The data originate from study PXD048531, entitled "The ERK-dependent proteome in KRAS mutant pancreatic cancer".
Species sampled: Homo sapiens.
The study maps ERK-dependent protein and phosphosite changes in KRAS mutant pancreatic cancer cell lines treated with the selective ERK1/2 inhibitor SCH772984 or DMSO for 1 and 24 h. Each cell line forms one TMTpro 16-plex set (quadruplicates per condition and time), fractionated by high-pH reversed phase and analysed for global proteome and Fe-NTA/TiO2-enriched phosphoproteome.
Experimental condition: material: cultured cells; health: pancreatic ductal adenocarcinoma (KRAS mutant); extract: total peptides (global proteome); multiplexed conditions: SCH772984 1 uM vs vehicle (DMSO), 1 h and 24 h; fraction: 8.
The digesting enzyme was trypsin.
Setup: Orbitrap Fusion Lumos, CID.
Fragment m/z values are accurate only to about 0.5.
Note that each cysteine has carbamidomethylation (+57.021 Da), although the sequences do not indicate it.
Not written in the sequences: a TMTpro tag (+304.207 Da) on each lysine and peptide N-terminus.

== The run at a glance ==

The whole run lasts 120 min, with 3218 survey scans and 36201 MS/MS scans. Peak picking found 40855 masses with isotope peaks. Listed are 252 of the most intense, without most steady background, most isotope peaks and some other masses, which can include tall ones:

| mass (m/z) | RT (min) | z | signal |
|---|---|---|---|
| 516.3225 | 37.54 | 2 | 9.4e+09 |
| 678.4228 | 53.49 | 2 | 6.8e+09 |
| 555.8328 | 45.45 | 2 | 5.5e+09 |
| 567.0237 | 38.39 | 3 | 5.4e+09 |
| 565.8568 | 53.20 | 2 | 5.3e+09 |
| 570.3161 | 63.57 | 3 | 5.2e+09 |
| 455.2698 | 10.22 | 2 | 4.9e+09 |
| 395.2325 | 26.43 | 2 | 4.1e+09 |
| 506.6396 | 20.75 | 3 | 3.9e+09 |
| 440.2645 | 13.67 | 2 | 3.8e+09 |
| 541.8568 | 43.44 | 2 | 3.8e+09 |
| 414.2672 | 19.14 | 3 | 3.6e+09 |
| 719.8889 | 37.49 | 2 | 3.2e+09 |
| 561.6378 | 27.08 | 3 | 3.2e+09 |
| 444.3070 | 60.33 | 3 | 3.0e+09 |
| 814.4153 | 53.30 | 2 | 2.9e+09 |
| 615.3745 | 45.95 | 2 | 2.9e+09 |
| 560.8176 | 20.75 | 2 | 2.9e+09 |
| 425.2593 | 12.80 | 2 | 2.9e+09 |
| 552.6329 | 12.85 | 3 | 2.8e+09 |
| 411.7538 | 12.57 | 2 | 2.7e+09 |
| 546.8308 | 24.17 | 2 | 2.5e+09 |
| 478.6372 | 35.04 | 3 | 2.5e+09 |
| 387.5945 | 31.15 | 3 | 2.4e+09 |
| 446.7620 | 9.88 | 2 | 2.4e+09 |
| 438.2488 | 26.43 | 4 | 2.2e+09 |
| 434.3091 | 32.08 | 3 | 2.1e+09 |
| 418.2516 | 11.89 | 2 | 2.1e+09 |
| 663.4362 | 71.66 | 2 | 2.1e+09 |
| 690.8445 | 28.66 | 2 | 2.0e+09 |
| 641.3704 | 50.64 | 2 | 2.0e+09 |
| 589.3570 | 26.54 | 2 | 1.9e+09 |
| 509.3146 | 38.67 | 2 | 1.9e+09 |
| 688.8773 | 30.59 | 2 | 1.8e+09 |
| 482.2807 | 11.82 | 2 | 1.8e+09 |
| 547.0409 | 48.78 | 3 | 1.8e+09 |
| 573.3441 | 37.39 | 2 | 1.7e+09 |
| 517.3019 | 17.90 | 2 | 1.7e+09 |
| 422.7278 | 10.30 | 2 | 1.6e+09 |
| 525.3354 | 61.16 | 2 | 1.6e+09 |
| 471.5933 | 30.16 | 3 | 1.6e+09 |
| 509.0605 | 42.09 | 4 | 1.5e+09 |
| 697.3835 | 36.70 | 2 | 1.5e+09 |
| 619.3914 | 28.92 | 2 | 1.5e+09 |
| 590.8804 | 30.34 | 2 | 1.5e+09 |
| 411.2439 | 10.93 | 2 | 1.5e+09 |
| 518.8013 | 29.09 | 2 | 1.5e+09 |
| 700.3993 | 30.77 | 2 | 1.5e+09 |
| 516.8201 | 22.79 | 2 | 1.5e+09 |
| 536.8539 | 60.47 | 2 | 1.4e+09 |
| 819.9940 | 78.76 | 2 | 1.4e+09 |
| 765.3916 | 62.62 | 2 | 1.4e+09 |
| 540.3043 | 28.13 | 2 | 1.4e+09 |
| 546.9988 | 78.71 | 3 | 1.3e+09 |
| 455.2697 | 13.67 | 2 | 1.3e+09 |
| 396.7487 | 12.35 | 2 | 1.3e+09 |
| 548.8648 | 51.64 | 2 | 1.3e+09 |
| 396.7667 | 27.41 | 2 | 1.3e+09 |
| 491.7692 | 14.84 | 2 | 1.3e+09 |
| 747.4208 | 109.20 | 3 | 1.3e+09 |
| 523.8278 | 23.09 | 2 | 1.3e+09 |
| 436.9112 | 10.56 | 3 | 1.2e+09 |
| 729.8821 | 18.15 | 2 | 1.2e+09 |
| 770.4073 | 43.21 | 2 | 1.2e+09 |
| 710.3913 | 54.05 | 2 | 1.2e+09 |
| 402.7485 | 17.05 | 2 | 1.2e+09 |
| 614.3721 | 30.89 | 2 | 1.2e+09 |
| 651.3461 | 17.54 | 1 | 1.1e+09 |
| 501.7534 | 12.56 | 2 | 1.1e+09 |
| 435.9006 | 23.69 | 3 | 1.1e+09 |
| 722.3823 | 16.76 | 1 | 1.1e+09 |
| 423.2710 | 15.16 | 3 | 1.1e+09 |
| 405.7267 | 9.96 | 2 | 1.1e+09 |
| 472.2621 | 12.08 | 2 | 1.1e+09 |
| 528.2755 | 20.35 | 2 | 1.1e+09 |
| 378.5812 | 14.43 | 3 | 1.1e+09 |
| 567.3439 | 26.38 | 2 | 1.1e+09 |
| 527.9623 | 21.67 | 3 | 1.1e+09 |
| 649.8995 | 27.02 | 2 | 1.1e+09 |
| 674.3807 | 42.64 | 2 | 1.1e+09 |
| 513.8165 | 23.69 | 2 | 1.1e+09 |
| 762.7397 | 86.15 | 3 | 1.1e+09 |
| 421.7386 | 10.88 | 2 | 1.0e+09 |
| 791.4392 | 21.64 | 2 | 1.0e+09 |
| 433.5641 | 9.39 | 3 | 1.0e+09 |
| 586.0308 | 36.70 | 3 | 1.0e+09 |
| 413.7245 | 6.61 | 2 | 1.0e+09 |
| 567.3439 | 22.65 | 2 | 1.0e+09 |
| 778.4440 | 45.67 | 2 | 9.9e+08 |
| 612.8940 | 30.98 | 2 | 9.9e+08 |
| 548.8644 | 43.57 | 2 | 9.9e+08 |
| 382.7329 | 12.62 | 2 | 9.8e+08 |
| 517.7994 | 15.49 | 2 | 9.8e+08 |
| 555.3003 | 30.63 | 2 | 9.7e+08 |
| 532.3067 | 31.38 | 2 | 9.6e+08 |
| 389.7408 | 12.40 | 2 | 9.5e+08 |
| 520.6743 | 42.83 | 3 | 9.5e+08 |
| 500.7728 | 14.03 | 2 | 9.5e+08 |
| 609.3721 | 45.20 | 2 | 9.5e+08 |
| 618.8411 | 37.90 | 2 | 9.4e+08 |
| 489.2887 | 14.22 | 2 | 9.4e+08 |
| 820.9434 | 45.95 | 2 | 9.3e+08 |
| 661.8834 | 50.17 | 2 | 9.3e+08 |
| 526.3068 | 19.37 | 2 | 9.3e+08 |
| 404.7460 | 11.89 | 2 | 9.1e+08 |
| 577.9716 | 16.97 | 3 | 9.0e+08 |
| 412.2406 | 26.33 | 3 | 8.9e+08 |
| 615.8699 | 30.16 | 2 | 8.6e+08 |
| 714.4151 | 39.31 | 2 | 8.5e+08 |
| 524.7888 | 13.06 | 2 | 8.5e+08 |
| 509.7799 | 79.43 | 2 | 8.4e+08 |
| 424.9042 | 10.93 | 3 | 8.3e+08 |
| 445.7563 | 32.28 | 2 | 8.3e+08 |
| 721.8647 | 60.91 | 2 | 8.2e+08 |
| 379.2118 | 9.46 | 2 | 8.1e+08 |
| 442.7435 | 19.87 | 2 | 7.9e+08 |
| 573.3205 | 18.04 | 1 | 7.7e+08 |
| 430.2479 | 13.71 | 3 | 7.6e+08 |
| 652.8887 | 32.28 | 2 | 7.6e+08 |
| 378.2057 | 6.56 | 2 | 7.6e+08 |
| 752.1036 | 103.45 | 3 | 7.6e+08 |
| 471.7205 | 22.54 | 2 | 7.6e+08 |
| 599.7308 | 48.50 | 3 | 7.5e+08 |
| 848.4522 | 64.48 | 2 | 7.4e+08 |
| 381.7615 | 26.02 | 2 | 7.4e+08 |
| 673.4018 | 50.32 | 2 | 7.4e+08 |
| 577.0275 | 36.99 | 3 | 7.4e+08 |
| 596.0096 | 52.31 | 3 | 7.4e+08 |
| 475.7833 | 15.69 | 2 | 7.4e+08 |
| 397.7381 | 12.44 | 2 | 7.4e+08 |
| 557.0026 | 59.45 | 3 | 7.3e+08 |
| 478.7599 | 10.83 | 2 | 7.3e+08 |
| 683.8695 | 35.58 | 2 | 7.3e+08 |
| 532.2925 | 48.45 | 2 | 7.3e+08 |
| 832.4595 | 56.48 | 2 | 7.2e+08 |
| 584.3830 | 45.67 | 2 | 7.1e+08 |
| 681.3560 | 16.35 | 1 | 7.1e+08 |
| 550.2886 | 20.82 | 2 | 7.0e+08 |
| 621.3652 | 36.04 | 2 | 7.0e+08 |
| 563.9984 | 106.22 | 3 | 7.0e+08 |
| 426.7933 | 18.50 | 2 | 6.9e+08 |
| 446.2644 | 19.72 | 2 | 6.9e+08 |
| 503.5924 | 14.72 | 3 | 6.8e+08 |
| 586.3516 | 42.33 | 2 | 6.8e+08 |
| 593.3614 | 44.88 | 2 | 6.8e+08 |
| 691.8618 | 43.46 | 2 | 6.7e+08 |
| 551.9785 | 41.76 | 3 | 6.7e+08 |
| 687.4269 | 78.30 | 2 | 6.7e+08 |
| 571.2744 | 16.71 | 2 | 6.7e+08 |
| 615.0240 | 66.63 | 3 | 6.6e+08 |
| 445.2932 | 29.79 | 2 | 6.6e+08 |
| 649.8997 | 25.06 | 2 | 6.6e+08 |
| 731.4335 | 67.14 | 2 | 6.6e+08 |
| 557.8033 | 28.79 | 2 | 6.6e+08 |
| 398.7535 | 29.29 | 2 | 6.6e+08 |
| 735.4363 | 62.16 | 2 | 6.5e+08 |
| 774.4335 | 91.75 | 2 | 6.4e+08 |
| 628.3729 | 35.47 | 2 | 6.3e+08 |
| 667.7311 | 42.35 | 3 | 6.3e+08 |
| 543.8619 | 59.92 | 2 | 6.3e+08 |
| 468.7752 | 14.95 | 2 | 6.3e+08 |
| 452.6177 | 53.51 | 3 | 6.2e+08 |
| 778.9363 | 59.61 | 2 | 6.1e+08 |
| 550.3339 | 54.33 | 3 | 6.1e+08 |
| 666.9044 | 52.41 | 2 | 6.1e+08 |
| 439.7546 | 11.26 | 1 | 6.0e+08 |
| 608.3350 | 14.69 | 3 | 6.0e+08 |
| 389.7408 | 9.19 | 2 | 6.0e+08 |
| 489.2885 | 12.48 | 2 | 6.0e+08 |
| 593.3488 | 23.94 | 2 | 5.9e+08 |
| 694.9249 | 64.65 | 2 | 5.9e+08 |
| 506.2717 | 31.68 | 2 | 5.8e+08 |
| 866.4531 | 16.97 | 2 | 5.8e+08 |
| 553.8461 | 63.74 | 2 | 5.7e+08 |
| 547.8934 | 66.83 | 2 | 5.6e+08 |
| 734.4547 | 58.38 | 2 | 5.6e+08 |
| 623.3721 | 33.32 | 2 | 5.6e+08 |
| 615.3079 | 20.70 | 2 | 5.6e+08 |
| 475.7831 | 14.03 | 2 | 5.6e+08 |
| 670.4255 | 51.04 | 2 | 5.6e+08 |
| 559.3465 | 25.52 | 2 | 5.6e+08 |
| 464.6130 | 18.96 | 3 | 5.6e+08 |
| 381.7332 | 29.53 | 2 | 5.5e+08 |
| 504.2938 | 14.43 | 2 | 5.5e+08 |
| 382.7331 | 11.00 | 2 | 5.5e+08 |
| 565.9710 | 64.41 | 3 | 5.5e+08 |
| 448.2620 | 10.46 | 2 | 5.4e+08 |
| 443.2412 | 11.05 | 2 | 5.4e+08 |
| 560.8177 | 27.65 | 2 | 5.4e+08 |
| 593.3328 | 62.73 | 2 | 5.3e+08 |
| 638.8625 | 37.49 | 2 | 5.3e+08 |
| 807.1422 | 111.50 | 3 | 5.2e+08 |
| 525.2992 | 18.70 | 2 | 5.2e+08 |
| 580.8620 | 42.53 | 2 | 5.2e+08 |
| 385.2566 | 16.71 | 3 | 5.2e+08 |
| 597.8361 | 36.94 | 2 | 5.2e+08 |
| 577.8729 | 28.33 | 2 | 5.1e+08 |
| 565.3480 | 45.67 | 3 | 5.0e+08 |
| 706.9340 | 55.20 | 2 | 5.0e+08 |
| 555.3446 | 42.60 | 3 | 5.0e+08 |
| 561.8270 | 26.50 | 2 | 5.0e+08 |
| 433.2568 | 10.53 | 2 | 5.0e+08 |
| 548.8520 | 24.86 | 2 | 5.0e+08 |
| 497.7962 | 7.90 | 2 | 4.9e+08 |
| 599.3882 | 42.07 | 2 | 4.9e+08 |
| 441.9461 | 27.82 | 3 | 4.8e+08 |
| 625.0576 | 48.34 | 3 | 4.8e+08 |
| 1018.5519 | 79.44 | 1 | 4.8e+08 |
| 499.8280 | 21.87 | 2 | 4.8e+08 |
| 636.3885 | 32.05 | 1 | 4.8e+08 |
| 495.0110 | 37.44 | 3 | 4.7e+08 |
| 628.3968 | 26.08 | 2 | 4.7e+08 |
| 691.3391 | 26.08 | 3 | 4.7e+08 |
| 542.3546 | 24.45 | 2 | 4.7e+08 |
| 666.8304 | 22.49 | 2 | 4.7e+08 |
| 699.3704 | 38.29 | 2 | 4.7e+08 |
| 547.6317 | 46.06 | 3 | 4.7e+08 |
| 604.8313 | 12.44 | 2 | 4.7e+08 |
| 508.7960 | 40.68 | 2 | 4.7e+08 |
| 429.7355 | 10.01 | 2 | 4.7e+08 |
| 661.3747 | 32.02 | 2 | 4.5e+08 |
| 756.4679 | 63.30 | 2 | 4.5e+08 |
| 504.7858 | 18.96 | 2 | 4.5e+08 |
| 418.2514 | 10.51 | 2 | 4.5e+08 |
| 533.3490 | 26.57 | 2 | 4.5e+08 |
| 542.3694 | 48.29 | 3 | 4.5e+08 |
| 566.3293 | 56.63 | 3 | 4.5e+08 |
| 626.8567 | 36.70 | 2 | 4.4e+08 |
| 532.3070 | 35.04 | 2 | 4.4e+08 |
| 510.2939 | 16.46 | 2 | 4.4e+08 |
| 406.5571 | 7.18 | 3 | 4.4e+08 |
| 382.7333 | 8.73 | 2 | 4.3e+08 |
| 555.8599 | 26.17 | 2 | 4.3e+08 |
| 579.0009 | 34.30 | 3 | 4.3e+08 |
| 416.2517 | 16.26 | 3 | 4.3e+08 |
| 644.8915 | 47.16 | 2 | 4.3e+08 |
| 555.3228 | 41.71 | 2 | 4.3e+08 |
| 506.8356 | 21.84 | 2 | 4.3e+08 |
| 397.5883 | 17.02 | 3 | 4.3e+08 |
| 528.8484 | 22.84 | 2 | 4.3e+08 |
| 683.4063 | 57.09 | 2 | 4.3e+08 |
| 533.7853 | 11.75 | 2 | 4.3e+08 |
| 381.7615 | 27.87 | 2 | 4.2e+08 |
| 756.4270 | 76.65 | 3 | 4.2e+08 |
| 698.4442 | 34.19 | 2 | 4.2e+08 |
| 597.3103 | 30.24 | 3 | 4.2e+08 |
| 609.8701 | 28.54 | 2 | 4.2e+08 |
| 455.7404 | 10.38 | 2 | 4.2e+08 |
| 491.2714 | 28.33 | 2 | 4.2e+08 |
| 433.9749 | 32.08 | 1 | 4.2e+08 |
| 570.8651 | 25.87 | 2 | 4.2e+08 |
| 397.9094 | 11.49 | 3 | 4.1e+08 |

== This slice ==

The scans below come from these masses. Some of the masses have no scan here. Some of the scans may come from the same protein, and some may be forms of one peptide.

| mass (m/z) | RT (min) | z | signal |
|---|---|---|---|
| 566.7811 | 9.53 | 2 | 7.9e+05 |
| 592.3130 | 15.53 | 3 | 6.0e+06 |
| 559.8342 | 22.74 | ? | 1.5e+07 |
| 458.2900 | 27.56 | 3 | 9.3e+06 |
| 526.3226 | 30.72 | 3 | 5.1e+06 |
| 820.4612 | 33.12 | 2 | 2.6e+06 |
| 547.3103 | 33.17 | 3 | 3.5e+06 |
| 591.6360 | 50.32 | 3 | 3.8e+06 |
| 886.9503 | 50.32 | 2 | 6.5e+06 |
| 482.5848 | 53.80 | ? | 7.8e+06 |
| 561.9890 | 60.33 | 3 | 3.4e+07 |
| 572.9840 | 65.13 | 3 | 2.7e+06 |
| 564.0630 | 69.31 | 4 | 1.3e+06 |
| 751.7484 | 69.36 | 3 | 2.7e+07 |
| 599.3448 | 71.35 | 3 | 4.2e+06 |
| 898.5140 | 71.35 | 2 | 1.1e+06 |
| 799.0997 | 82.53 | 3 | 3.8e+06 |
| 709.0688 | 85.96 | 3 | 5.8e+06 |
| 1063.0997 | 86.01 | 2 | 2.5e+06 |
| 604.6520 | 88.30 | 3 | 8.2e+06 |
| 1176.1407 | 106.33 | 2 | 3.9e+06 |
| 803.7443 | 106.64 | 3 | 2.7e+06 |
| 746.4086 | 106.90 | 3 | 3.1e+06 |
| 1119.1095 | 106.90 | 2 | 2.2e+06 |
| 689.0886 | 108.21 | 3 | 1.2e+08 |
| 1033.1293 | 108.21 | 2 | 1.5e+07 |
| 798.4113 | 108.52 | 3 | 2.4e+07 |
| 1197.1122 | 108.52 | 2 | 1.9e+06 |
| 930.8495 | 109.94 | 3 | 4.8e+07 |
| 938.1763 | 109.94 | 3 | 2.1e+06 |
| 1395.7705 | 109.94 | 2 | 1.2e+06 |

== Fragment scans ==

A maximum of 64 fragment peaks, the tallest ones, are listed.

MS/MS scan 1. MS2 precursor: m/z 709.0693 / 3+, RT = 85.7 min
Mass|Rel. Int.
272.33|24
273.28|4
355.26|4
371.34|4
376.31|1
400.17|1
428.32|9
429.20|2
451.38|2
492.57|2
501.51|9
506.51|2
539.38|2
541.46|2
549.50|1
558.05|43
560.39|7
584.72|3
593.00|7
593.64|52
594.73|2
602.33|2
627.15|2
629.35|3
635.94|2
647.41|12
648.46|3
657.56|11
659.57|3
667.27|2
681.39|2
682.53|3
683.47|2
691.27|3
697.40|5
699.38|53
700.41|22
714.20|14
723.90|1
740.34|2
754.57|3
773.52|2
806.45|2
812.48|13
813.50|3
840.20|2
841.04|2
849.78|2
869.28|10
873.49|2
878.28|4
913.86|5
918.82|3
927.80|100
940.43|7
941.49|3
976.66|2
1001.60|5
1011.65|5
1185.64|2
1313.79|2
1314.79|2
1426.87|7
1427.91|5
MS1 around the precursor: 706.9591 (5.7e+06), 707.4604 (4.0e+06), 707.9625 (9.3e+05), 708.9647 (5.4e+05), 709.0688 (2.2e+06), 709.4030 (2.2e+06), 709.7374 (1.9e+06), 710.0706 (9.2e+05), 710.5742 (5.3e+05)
Marked peaks: y2 (272.33); y3 (371.34); y4 (428.32); y6 (602.33); y7 (699.38); y8 (812.48); y9 (940.43); y10 (1011.65); y13(2+) (691.27); b1 (376.31); b3 (560.39); b4 (647.41); b6 (873.49); b7 (1001.60); b7(2+) (501.51); b8(2+) (558.05); b9 (1185.64); b9(2+) (593.64); b10 (1313.79); b10(2+) (657.56); b11 (1426.87); b11(2+) (714.20); b16(2+) (927.80); b4-H2O (629.35); b15-H2O(2+) (869.28); y4+i (429.20); y7+i (700.41); y8+i (813.50); y9+i (941.49); b11+i (1427.91)
Potential peptides:
* ALASPEQLAQLPSSGVPR | high, 99%
Source protein: TSC22 domain family protein 4 (TSC22D4, Q9Y3Q8)

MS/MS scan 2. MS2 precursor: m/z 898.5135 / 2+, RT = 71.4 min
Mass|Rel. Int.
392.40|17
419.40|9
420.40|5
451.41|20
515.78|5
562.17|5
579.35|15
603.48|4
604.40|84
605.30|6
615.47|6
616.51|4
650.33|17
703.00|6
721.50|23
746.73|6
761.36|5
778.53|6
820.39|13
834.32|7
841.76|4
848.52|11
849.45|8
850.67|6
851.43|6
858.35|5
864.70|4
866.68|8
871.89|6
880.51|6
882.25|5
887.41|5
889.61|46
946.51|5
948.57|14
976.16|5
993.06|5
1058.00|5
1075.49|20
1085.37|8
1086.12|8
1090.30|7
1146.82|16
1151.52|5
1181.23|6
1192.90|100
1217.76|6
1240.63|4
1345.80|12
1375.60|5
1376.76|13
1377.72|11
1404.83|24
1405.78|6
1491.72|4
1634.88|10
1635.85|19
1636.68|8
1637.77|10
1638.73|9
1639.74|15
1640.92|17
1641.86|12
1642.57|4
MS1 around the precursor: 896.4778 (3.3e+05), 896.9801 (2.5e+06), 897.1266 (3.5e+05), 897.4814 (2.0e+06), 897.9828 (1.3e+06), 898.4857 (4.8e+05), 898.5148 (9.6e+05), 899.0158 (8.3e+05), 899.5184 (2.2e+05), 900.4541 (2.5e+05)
Marked peaks: y1 (451.41); y2 (579.35); y3 (650.33); y4 (721.50); y7 (948.57); y9 (1192.90); y11 (1404.83); y11(2+) (703.00); b1 (392.40); b3 (604.40); b5 (848.52); b8 (1075.49); b9 (1146.82); b10 (1217.76); b11 (1345.80); b6-H2O (887.41); y5 or a5 (820.39); p-H2O(2+) (889.61); b3+i (605.30); y11+i (1405.78)
Potential peptides:
* SPDPFGAVAAQK | high, 99%
Source protein: TSC22 domain family protein 4 (TSC22D4, Q9Y3Q8)

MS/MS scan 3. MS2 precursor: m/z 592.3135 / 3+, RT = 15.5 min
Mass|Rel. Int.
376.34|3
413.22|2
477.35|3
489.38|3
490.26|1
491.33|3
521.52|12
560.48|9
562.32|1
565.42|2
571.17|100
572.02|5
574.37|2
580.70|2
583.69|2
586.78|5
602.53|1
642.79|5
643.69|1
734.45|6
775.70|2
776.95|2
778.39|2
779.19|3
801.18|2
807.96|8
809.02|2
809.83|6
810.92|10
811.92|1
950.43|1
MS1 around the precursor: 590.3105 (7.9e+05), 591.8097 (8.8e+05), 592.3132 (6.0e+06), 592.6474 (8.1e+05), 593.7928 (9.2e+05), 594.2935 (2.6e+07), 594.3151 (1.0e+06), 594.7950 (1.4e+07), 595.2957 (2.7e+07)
Marked peaks: y6(2+) (521.52); y8(2+) (642.79); b1 (376.34); b2 (491.33); b4 (734.45); b9(2+) (801.18)
Potential peptides:
* ADQDSEAM(ox)KR | fairly high, 85%
Source protein: Talin-1 (TLN1, Q9Y490)

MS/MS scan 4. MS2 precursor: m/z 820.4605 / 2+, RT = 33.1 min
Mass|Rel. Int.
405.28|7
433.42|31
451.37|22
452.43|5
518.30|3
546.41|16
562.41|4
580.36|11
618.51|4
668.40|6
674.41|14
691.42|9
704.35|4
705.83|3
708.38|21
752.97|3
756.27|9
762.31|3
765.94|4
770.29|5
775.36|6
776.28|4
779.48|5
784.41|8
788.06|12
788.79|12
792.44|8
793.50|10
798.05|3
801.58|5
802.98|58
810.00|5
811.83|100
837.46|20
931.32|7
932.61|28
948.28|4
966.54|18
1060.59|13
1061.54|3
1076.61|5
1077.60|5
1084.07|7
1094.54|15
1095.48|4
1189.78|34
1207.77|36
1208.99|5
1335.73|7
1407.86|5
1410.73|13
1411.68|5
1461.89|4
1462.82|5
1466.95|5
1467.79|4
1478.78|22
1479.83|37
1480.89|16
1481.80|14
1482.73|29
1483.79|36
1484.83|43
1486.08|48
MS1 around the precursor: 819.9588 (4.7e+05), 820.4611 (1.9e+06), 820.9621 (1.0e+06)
Marked peaks: y1 (451.37); y2 (580.36); y3 (708.38); y4 (837.46); y5 (966.54); y6 (1094.54); y7 (1207.77); b2 (546.41); b3 (674.41); b5 (932.61); b6 (1060.59); b7 (1189.78); y2-H2O (562.41); y3-NH3 (691.42); y6-H2O (1076.61); a1 (405.28); a2 (518.30); b1 or y1-H2O (433.42); p-H2O(2+) (811.83); y1+i (452.43); b6+i (1061.54); y6+i (1095.48)
Potential peptides:
* QLQEEQEK | high, 99%
Source protein: Inner centromere protein (INCENP, Q9NQS7)

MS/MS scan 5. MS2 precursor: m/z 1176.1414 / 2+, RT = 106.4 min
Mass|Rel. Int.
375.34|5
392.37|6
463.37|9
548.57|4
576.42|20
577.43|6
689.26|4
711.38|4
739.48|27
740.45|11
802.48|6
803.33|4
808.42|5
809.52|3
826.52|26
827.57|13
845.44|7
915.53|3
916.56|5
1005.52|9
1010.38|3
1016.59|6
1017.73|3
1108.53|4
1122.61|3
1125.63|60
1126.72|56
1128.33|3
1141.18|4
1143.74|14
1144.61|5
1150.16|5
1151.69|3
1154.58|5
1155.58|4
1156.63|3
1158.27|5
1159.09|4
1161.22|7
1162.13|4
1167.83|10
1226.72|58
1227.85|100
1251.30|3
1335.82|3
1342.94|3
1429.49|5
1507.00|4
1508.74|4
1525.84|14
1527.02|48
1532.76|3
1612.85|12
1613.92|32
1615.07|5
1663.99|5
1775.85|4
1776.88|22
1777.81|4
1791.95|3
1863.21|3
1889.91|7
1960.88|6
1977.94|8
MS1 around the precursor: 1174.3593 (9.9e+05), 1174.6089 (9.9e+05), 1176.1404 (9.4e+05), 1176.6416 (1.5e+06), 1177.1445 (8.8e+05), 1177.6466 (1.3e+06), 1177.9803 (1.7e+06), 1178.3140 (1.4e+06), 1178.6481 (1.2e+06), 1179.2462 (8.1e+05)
Marked peaks: y3 (375.34); y6 (689.26); y7 (802.48); y8 (915.53); y9 (1016.59); y11 (1226.72); y14 (1525.84); y15 (1612.85); y16 (1775.85); b1 (392.37); b2 (463.37); b3 (576.42); b4 (739.48); b5 (826.52); b8 (1125.63); b10 (1335.82); y14-NH3 (1508.74); b5-H2O (808.42); b3+i (577.43); b4+i (740.45); b5+i (827.57); y9+i (1017.73)
Potential peptides:
* SALYSPSDPLTLLQADTVR | high, 99%
Source protein: Sulfhydryl oxidase 1 (QSOX1, O00391)

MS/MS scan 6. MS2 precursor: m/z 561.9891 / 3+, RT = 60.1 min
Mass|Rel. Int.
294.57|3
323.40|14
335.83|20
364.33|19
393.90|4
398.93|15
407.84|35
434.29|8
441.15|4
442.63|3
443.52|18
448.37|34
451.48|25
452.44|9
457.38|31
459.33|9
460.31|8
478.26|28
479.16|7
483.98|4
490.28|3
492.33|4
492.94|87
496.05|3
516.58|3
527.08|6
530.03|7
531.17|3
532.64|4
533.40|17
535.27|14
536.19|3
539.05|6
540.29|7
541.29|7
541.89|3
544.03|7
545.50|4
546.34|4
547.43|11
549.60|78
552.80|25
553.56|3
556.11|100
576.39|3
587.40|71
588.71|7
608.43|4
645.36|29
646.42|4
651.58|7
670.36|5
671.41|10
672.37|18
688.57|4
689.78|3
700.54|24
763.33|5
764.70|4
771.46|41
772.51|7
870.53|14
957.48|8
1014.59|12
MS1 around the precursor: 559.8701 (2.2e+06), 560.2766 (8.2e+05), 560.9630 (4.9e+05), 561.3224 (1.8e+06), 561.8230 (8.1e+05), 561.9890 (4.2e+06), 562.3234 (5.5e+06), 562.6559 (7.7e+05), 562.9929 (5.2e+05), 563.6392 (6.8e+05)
Marked peaks: y4 (490.28); y5 (587.40); y6 (700.54); y7 (771.46); y8 (870.53); y10 (1014.59); y11(2+) (576.39); b2 (533.40); b3 (670.36); b3(2+) (335.83); b4(2+) (364.33); b5(2+) (407.84); b6(2+) (457.38); b7(2+) (492.94); b8(2+) (549.60); b6-H2O(2+) (448.37); p-H2O(3+) (556.11); y7+i (772.51)
Potential peptides:
* VEHGSVALPAIMR | high, 99%
Source protein: Talin-1 (TLN1, Q9Y490)

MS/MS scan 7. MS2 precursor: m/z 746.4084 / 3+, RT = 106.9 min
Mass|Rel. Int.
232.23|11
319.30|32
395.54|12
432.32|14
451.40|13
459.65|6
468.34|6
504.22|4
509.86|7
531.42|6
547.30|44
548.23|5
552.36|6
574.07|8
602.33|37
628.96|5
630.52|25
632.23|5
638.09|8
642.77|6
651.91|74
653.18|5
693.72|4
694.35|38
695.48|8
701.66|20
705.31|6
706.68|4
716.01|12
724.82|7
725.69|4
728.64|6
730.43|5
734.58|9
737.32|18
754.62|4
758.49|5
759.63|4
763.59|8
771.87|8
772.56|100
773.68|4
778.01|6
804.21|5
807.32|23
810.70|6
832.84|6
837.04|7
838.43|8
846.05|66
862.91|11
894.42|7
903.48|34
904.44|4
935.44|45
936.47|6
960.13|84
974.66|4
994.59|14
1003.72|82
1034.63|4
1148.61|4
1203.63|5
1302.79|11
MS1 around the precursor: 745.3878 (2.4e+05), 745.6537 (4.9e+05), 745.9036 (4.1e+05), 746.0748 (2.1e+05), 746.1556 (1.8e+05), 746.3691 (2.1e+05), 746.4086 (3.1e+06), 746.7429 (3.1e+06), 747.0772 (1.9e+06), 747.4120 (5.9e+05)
Marked peaks: y2 (232.23); y3 (319.30); y4 (432.32); y5 (547.30); y6 (694.35); y7 (807.32); y8 (935.44); y8(2+) (468.34); y9 (1034.63); y11 (1148.61); b2 (531.42); b3 (630.52); b4 (701.66); b5 (758.49); b7 (974.66); b9(2+) (574.07); b10 (1203.63); b11 (1302.79); b11(2+) (651.91); b12(2+) (716.01); b13(2+) (772.56); b14(2+) (846.05); b15(2+) (903.48); b16(2+) (960.13); b17(2+) (1003.72); b13-H2O(2+) (763.59); b14-H2O(2+) (837.04); b17-H2O(2+) (994.59); b10(2+) or a3 (602.33); y5+i (548.23); y6+i (695.48); y8+i (936.47)
Potential peptides:
* LLVAGSEDGGVQLFDISGR | high, 99%
Source protein: U3 small nucleolar RNA-associated protein 15 homolog (UTP15, Q8TED0)

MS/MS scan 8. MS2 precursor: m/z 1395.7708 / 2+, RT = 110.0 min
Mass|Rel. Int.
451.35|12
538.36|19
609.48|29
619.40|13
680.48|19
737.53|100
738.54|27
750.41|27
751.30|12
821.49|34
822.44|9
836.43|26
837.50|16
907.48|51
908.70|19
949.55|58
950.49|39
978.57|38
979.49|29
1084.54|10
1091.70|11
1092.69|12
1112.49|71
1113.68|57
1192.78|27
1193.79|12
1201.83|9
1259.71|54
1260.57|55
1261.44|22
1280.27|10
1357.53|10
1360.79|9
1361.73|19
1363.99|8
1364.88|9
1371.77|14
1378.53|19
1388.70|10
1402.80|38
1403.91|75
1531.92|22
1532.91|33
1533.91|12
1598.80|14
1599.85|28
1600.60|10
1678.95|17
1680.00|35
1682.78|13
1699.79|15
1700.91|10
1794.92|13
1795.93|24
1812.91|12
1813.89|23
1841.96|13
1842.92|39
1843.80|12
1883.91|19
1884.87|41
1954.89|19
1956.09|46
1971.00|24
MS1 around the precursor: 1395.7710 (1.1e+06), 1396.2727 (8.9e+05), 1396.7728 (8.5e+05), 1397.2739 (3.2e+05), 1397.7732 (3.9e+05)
Marked peaks: y1 (451.35); y2 (538.36); y3 (609.48); y4 (680.48); y5 (737.53); y6 (836.43); y7 (907.48); y8 (978.57); y9 (1091.70); y10 (1192.78); y12 (1402.80); y13 (1531.92); y14 (1678.95); y15 (1841.96); b3 (619.40); b4 (750.41); b5 (821.49); b6 (949.55); b7 (1112.49); b8 (1259.71); b9 (1388.70); b11 (1598.80); b12 (1699.79); b13 (1812.91); b14 (1883.91); b15 (1954.89); b9-NH3 (1371.77); b12-NH3 (1682.78); b13-H2O (1794.92); b13-NH3 (1795.93); a7 (1084.54); a9 (1360.79); y5+i (738.54); b4+i (751.30); b5+i (822.44); y6+i (837.50); b6+i (950.49); y8+i (979.49); b7+i (1113.68); y10+i (1193.79); b12+i (1700.91)
Potential peptides:
* VSQMAQYFEPLTLAAVGAASK | high, 99%
Source protein: Talin-1 (TLN1, Q9Y490)

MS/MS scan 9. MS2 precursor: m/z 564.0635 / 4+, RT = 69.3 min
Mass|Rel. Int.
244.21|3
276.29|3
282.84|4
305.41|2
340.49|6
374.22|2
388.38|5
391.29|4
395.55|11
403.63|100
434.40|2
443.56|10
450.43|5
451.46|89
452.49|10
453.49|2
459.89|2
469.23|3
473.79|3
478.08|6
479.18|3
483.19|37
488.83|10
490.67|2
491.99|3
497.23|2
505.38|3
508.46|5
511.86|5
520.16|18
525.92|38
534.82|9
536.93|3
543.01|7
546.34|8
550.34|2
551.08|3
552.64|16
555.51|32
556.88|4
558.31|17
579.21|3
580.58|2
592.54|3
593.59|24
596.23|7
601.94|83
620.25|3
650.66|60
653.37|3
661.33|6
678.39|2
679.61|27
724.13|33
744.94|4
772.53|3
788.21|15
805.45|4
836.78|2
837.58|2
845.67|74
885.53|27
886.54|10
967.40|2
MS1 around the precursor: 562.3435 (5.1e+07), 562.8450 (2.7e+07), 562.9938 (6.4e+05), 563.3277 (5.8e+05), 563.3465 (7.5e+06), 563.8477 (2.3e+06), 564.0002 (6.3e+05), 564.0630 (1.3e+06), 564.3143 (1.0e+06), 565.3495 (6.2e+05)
Marked peaks: y1 (451.46); y3 (679.61); y6(2+) (534.82); b4(2+) (395.55); b7(2+) (536.93); b8(2+) (593.59); b9(2+) (650.66); b10(2+) (724.13); b11(2+) (788.21); b12(2+) (845.67); b4-NH3 (772.53); y1+i (452.49)
Potential peptides:
* ACPRPEGLNFQDLK | high, 99%
Source protein: Replication protein A 32 kDa subunit (RPA2, P15927)

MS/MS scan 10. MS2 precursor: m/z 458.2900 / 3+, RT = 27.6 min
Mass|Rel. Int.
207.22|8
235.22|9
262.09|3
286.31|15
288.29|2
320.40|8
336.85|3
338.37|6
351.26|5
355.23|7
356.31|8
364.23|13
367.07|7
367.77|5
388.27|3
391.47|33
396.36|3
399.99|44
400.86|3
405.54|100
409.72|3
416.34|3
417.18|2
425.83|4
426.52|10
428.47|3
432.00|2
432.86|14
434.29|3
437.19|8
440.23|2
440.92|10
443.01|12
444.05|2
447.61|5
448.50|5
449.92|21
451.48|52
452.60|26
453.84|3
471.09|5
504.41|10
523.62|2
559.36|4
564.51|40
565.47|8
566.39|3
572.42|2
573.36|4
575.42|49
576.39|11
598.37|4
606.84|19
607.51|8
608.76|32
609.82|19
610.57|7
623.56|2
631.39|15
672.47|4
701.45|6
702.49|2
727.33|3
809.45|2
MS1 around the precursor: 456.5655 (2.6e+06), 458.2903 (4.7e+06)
Marked peaks: y1 (451.48); y2 (564.51); y3 (701.45); y4(2+) (399.99); b2 (504.41); b3 (575.42); b4 (672.47); b5 (809.45); b5(2+) (405.54); y2+i (565.47); b3+i (576.39); y3+i (702.49)
Potential peptides:
* QAAPHLK | high, 99%
Source protein: Transient receptor potential cation channel subfamily V member 2 (TRPV2, Q9Y5S1)

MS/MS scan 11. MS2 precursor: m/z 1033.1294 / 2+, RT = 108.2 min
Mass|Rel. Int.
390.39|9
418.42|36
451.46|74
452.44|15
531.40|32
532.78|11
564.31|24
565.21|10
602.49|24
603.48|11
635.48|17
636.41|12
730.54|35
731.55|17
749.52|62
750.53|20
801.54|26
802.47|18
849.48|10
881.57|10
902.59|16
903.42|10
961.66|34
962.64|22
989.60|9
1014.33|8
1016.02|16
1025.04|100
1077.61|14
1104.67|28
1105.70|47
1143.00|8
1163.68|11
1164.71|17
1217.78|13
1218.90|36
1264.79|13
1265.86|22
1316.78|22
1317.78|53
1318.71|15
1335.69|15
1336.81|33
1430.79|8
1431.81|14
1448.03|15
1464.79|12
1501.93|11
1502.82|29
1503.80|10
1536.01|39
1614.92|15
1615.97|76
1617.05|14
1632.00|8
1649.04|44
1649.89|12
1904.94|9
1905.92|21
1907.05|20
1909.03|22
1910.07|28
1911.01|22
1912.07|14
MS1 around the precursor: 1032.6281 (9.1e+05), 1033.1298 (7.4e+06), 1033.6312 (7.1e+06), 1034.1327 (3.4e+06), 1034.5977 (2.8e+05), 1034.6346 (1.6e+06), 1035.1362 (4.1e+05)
Marked peaks: y1 (451.46); y2 (564.31); y3 (635.48); y4 (749.52); y6 (961.66); y8 (1163.68); y9 (1264.79); y10 (1335.69); b1 (418.42); b2 (531.40); b3 (602.49); b4 (730.54); b5 (801.54); b6 (902.59); b7 (989.60); b8 (1104.67); b9 (1217.78); b10 (1316.78); b11 (1430.79); b12 (1501.93); b13 (1614.92); a1 (390.39); p-NH3(2+) (1025.04); y1+i (452.44); y2+i (565.21); b3+i (603.48); y4+i (750.53); b6+i (903.42); y6+i (962.64)
Potential peptides:
* ILAQATSDLVNAIK | high, 99%
Source protein: Talin-1 (TLN1, Q9Y490)

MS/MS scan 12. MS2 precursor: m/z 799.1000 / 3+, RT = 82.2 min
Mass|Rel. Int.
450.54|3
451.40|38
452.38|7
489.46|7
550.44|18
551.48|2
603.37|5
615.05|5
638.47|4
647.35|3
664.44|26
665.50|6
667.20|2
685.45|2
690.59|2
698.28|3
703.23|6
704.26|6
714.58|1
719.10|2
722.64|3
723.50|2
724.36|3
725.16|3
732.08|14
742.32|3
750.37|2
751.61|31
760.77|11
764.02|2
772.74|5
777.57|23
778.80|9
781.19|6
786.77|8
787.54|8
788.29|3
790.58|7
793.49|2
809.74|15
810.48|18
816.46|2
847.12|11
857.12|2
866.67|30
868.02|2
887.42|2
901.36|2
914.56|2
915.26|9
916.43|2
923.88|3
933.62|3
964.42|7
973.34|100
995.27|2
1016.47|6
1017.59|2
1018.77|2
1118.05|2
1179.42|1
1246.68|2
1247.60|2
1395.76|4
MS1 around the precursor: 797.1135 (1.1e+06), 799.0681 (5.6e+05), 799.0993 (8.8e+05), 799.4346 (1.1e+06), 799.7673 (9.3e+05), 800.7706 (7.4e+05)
Marked peaks: y1 (451.40); y2 (550.44); y3 (664.44); y4 (777.57); y6 (933.62); y12(2+) (790.58); b2 (489.46); b5 (816.46); b7 (1016.47); b9 (1246.68); b11(2+) (732.08); b12(2+) (760.77); b13(2+) (809.74); b14(2+) (866.67); b16(2+) (973.34); b9-H2O(2+) (615.05); b12-H2O(2+) (751.61); y1+i (452.38); y2+i (551.48); y3+i (665.50); b7+i (1017.59); b9+i (1247.60)
Potential peptides:
* ALPDDAETEDTGVLNVK | high, 99%
Source protein: U3 small nucleolar ribonucleoprotein protein MPP10 (MPHOSPH10, O00566)

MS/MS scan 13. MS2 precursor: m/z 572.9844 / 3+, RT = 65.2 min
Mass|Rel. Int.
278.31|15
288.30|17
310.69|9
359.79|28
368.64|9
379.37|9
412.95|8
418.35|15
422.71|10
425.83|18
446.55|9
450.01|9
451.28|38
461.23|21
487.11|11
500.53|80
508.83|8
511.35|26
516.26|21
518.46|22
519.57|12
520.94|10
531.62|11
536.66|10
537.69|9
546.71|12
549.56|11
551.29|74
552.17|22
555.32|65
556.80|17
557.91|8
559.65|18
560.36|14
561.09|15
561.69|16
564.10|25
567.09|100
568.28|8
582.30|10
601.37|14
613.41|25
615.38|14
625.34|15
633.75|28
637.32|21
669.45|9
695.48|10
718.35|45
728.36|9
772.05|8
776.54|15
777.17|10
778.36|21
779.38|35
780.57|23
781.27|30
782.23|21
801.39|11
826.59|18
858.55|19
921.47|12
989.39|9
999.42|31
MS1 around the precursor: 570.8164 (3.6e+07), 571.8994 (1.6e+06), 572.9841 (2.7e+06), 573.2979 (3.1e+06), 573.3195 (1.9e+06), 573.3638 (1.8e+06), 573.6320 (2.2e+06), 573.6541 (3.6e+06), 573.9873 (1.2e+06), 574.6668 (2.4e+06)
Marked peaks: y4 (516.26); y5 (615.38); y7 (801.39); y9 (999.42); y9(2+) (500.53); b1 (418.35); b2 (555.32); b2(2+) (278.31); b3 (718.35); b3(2+) (359.79); b8(2+) (601.37); b11(2+) (772.05); p-H2O(3+) (567.09)
Potential peptides:
* LHYPTGEVPFPR | high, 99%
Source protein: DENN domain-containing protein 4C (DENND4C, Q5VZ89)

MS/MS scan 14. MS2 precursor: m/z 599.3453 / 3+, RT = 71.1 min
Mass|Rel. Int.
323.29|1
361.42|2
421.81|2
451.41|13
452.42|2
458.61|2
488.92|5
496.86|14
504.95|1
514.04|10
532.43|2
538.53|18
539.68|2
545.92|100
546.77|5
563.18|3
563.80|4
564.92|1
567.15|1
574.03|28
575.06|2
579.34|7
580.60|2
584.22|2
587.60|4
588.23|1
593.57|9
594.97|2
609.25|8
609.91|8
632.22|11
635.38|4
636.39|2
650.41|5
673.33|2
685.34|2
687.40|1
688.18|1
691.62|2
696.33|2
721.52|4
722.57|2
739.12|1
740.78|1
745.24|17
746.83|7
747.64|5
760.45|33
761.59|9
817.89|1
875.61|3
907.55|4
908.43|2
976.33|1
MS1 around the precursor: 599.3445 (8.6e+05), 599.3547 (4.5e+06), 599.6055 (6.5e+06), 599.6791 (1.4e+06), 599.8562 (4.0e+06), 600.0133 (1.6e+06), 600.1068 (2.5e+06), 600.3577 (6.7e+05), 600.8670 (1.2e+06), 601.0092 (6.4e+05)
Same neutral mass as scan 2, at another charge and at about the same time. Shared peaks include scan 2's y1, y2, y3 and y4.
Marked peaks: y1 (451.41); y2 (579.34); y3 (650.41); y4 (721.52); b7(2+) (488.92); b8(2+) (538.53); b9(2+) (574.03); b10(2+) (609.25); p-H2O(3+) (593.57); y1+i (452.42); y4+i (722.57)
Potential peptides:
* SPDPFGAVAAQK | fairly high, 90%
Source protein: TSC22 domain family protein 4 (TSC22D4, Q9Y3Q8)

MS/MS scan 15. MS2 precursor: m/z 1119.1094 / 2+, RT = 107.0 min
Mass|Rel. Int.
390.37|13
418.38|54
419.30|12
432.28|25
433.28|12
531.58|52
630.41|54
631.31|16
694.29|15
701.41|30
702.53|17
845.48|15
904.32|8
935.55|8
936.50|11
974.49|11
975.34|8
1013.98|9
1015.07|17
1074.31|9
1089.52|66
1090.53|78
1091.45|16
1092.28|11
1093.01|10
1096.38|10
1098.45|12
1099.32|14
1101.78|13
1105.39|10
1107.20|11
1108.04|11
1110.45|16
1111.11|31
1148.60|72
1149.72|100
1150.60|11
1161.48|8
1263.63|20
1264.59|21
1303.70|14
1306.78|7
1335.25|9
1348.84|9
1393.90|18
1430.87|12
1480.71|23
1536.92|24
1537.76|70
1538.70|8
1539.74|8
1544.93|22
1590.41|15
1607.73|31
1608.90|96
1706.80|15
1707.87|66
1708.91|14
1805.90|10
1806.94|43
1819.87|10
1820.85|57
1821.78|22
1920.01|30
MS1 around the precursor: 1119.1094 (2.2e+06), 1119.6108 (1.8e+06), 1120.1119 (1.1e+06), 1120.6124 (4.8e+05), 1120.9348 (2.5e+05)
Same neutral mass as scan 7, at another charge and at about the same time. Recurring here: scan 7's b2, b3, b4, b7, y4, y6, y8 and y11.
Marked peaks: y4 (432.28); y6 (694.29); y8 (935.55); y11 (1148.60); y12 (1263.63); y15 (1536.92); y16 (1607.73); y17 (1706.80); y18 (1819.87); b1 (418.38); b2 (531.58); b3 (630.41); b4 (701.41); b6 (845.48); b7 (974.49); b8 (1089.52); b12 (1430.87); b15 (1805.90); a1 (390.37); p-H2O(2+) (1110.45); b1+i (419.30); b3+i (631.31); b4+i (702.53); b7+i (975.34)
Potential peptides:
* LLVAGSEDGGVQLFDISGR | high, 99%
Source protein: U3 small nucleolar RNA-associated protein 15 homolog (UTP15, Q8TED0)

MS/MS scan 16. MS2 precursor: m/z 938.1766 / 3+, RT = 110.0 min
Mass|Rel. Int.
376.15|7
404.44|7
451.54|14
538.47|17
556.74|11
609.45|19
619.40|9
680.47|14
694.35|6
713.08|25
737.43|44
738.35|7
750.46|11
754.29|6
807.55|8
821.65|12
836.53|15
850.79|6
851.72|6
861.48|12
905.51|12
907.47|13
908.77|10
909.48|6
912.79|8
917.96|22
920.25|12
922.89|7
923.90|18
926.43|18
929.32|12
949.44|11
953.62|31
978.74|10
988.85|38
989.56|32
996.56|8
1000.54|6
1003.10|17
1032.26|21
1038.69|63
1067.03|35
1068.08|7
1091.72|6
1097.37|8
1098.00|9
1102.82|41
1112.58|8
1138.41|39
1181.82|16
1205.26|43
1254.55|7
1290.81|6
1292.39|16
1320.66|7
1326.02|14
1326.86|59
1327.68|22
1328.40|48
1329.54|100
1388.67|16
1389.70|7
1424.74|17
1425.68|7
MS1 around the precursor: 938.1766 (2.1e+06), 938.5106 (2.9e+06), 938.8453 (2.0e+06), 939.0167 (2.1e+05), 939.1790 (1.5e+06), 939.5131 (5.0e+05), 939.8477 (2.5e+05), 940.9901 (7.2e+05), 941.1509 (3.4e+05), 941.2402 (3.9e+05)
Marked peaks: none made
Potential peptides: unidentified

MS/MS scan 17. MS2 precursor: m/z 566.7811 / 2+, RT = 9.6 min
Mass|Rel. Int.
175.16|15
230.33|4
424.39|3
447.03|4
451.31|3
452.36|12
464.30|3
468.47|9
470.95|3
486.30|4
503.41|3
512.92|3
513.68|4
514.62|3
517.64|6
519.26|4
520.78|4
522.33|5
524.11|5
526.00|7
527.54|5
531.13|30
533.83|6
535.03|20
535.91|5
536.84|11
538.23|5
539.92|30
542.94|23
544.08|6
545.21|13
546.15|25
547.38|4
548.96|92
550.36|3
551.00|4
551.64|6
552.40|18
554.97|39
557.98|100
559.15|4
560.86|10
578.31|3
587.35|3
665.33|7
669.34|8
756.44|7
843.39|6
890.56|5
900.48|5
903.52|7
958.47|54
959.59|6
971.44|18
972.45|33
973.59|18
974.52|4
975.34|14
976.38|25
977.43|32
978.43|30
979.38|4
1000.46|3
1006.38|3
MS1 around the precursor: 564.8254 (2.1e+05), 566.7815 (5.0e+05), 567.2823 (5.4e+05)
Marked peaks: y1 (175.16); y4 (464.30); y5 (578.31); y6 (665.33); b1 (468.47); b3 (669.34); b4 (756.44); b5 (843.39); b6 (958.47); p-H2O(2+) (557.98); b6+i (959.59)
Potential peptides:
* YSNSSDR | high, 99%
Source protein: Zinc finger protein GLIS2 (GLIS2, Q9BZE0)

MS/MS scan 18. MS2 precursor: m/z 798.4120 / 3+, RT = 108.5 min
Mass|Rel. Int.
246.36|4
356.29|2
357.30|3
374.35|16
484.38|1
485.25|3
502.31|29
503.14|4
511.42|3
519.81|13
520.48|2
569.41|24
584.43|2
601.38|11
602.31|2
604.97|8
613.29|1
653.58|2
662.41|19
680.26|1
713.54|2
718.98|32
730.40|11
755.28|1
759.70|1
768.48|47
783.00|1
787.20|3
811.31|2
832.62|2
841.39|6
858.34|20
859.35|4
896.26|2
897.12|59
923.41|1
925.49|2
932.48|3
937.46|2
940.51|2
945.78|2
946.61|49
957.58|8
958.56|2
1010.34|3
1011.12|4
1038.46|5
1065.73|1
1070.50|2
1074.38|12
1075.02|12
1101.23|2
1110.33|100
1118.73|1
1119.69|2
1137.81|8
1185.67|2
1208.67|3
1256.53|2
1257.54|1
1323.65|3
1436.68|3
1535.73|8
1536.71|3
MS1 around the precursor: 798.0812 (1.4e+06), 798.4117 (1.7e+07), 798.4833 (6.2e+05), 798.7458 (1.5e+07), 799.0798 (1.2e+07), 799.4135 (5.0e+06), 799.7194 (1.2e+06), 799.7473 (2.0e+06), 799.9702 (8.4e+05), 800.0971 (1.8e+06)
Marked peaks: y2 (246.36); y3 (374.35); y4 (502.31); y5 (601.38); y6 (730.40); y7 (858.34); y8 (957.58); y10 (1185.67); y11 (1256.53); b5 (925.49); b6 (1038.46); b6(2+) (519.81); b7 (1137.81); b7(2+) (569.41); b8 (1208.67); b8(2+) (604.97); b9 (1323.65); b10 (1436.68); b10(2+) (718.98); b11 (1535.73); b11(2+) (768.48); b13(2+) (897.12); b14(2+) (946.61); b16(2+) (1074.38); b17(2+) (1110.33); y3-NH3 (357.30); y4-NH3 (485.25); y7-NH3 (841.39); y8-NH3 (940.51); b17-H2O(2+) (1101.23); b9(2+) or b3-H2O (662.41); y4+i (503.14); y5+i (602.31); y7+i (859.35); y8+i (958.56); y11+i (1257.54); b11+i (1536.71)
Potential peptides:
* SCQMNLVADLVQEVQQAR | high, 99%
Source protein: FAS-associated death domain protein (FADD, Q13158)

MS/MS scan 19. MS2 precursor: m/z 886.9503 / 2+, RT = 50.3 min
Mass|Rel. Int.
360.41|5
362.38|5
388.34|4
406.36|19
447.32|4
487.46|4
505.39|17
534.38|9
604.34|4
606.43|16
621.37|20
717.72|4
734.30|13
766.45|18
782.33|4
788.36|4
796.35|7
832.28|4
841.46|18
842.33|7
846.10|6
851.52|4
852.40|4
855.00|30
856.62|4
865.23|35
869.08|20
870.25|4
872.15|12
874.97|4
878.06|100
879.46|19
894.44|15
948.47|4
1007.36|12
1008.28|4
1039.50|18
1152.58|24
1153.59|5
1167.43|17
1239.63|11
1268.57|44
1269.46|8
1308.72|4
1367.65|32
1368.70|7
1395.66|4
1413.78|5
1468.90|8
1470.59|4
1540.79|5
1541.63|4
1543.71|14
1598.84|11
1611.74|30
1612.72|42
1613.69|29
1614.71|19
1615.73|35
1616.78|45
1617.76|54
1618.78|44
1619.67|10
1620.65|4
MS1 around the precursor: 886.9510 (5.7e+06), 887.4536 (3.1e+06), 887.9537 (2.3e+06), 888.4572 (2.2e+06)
Marked peaks: y3 (360.41); y4 (447.32); y5 (534.38); y6 (621.37); y7 (734.30); y8 (894.44); y9 (1007.36); y10 (1167.43); y11 (1268.57); y12 (1367.65); b1 (406.36); b2 (505.39); b3 (606.43); b4 (766.45); b5 (879.46); b6 (1039.50); b7 (1152.58); b8 (1239.63); b10 (1413.78); b12 (1598.84); y6-NH3 (604.34); b2-H2O (487.46); b9-H2O (1308.72); b10-H2O (1395.66); a5 (851.52); p-H2O(2+) (878.06); y9+i (1008.28); b7+i (1153.59); y11+i (1269.46); y12+i (1368.70)
Potential peptides:
* TVTCLCLSSSGQR | high, 99%
Source protein: U3 small nucleolar RNA-associated protein 15 homolog (UTP15, Q8TED0)

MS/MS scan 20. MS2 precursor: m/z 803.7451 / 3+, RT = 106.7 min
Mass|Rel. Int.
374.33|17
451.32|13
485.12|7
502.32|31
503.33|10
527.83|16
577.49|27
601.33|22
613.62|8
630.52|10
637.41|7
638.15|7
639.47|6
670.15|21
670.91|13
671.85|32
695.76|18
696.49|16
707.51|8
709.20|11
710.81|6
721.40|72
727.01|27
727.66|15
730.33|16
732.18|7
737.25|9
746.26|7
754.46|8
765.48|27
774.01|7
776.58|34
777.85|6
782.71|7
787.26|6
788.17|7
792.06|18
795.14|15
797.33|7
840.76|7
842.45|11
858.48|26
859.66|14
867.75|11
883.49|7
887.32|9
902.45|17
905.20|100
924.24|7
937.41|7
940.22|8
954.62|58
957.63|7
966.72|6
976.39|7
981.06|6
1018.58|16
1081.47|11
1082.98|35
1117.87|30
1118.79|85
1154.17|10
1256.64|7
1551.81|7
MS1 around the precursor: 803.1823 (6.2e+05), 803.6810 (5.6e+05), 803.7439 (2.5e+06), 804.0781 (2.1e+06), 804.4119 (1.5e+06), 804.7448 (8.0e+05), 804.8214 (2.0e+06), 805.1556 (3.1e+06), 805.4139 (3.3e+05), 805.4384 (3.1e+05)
Relative to scan 18, the neutral mass is about 16.00 Da heavier. Recurring here: that scan's y3, y4, y5, y6, y7, y8 and y11. Shifted by that mass, divided by the ion's charge: that scan's b7(2+) to 577.49, b10(2+) to 727.01, b11 to 1551.81, b11(2+) to 776.58, b13(2+) to 905.20.
Marked peaks: y3 (374.33); y4 (502.32); y5 (601.33); y6 (730.33); y7 (858.48); y8 (957.63); y11 (1256.64); y14(2+) (792.06); b7(2+) (577.49); b10(2+) (727.01); b11 (1551.81); b11(2+) (776.58); b12(2+) (840.76); b13(2+) (905.20); b14(2+) (954.62); b15(2+) (1018.58); b16(2+) (1082.98); b17(2+) (1117.87); y4+i (503.33); y7+i (859.66)
Potential peptides:
* SCQM(ox)NLVADLVQEVQQAR | fairly high, 90%
Source protein: FAS-associated death domain protein (FADD, Q13158)

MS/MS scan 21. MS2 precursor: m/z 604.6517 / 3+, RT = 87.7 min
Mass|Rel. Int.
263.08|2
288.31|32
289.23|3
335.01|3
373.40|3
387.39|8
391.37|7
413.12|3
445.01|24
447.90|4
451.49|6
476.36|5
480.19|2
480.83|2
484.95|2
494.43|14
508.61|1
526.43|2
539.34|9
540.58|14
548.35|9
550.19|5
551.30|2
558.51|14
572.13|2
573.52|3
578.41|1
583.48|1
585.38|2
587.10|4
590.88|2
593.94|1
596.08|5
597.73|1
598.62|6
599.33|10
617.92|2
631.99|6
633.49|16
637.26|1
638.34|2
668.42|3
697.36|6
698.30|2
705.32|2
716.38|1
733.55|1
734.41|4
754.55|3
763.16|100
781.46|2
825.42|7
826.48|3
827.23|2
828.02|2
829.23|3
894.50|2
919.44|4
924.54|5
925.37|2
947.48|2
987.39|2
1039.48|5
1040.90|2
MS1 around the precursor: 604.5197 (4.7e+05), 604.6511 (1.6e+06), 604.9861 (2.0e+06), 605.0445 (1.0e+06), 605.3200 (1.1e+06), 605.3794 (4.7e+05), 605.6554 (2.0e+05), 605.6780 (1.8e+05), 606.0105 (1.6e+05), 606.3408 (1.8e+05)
Marked peaks: y2 (288.31); y5 (697.36); y6 (825.42); y6(2+) (413.12); y7 (924.54); y8 (1039.48); b2 (539.34); b5(2+) (445.01); b6(2+) (494.43); b7(2+) (558.51); b8(2+) (631.99); b10(2+) (763.16); y5+i (698.30); y6+i (826.48); y7+i (925.37)
Potential peptides:
* SFPHDVQFFDLR | high, 99%
Source protein: Chaperone Ric-8A (RIC8A, Q9NPQ8)

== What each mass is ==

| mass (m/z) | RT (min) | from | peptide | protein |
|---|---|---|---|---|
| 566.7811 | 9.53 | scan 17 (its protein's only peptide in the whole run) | YSNSSDR | GLIS2 (rests on one peptide) |
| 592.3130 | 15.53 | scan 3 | ADQDSEAM(ox)KR | TLN1 |
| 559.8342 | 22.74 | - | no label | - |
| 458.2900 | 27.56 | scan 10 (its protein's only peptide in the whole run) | QAAPHLK | TRPV2 (rests on one peptide) |
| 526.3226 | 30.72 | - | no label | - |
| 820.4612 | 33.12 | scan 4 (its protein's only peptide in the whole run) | QLQEEQEK | INCENP (rests on one peptide) |
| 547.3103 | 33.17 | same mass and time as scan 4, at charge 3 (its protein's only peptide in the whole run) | QLQEEQEK | INCENP (rests on one peptide) |
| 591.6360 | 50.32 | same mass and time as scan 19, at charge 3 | TVTCLCLSSSGQR | UTP15 |
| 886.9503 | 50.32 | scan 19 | TVTCLCLSSSGQR | UTP15 |
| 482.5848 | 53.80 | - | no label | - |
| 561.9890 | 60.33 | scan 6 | VEHGSVALPAIMR | TLN1 |
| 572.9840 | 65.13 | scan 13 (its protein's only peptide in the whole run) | LHYPTGEVPFPR | DENND4C (rests on one peptide) |
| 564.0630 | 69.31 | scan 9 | ACPRPEGLNFQDLK | RPA2 |
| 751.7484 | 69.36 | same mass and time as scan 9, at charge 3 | ACPRPEGLNFQDLK | RPA2 |
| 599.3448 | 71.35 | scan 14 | SPDPFGAVAAQK | TSC22D4 |
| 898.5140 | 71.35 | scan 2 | SPDPFGAVAAQK | TSC22D4 |
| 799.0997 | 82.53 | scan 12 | ALPDDAETEDTGVLNVK | MPHOSPH10 |
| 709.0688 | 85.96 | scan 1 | ALASPEQLAQLPSSGVPR | TSC22D4 |
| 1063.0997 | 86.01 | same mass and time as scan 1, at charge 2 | ALASPEQLAQLPSSGVPR | TSC22D4 |
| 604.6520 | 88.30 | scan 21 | SFPHDVQFFDLR | RIC8A |
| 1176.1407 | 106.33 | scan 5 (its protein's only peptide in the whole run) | SALYSPSDPLTLLQADTVR | QSOX1 (rests on one peptide) |
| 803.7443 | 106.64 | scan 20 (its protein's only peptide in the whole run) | SCQM(ox)NLVADLVQEVQQAR | FADD (rests on one peptide) |
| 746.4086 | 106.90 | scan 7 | LLVAGSEDGGVQLFDISGR | UTP15 |
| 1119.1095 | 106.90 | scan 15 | LLVAGSEDGGVQLFDISGR | UTP15 |
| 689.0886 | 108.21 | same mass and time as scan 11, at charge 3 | ILAQATSDLVNAIK | TLN1 |
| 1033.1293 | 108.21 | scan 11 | ILAQATSDLVNAIK | TLN1 |
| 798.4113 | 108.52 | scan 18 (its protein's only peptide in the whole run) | SCQMNLVADLVQEVQQAR | FADD (rests on one peptide) |
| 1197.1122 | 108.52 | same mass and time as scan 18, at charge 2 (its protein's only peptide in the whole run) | SCQMNLVADLVQEVQQAR | FADD (rests on one peptide) |
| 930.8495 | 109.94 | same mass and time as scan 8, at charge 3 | VSQMAQYFEPLTLAAVGAASK | TLN1 |
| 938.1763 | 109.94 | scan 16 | no label | - |
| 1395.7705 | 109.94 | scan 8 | VSQMAQYFEPLTLAAVGAASK | TLN1 |

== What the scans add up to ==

- Scans 1, 2 and 14: 2 peptides of TSC22 domain family protein 4 (TSC22D4, Q9Y3Q8). These scans cover residues 279-290 and 367-384 of its 395 residues.
- Scans 3, 6, 8 and 11: 4 peptides of Talin-1 (TLN1, Q9Y490). These scans cover residues 442-454, 828-841, 1731-1751 and 2446-2455 of its 2541 residues.
- Scans 7, 15 and 19: 2 peptides of U3 small nucleolar RNA-associated protein 15 homolog (UTP15, Q8TED0). These scans cover residues 94-112 and 250-262 of its 518 residues.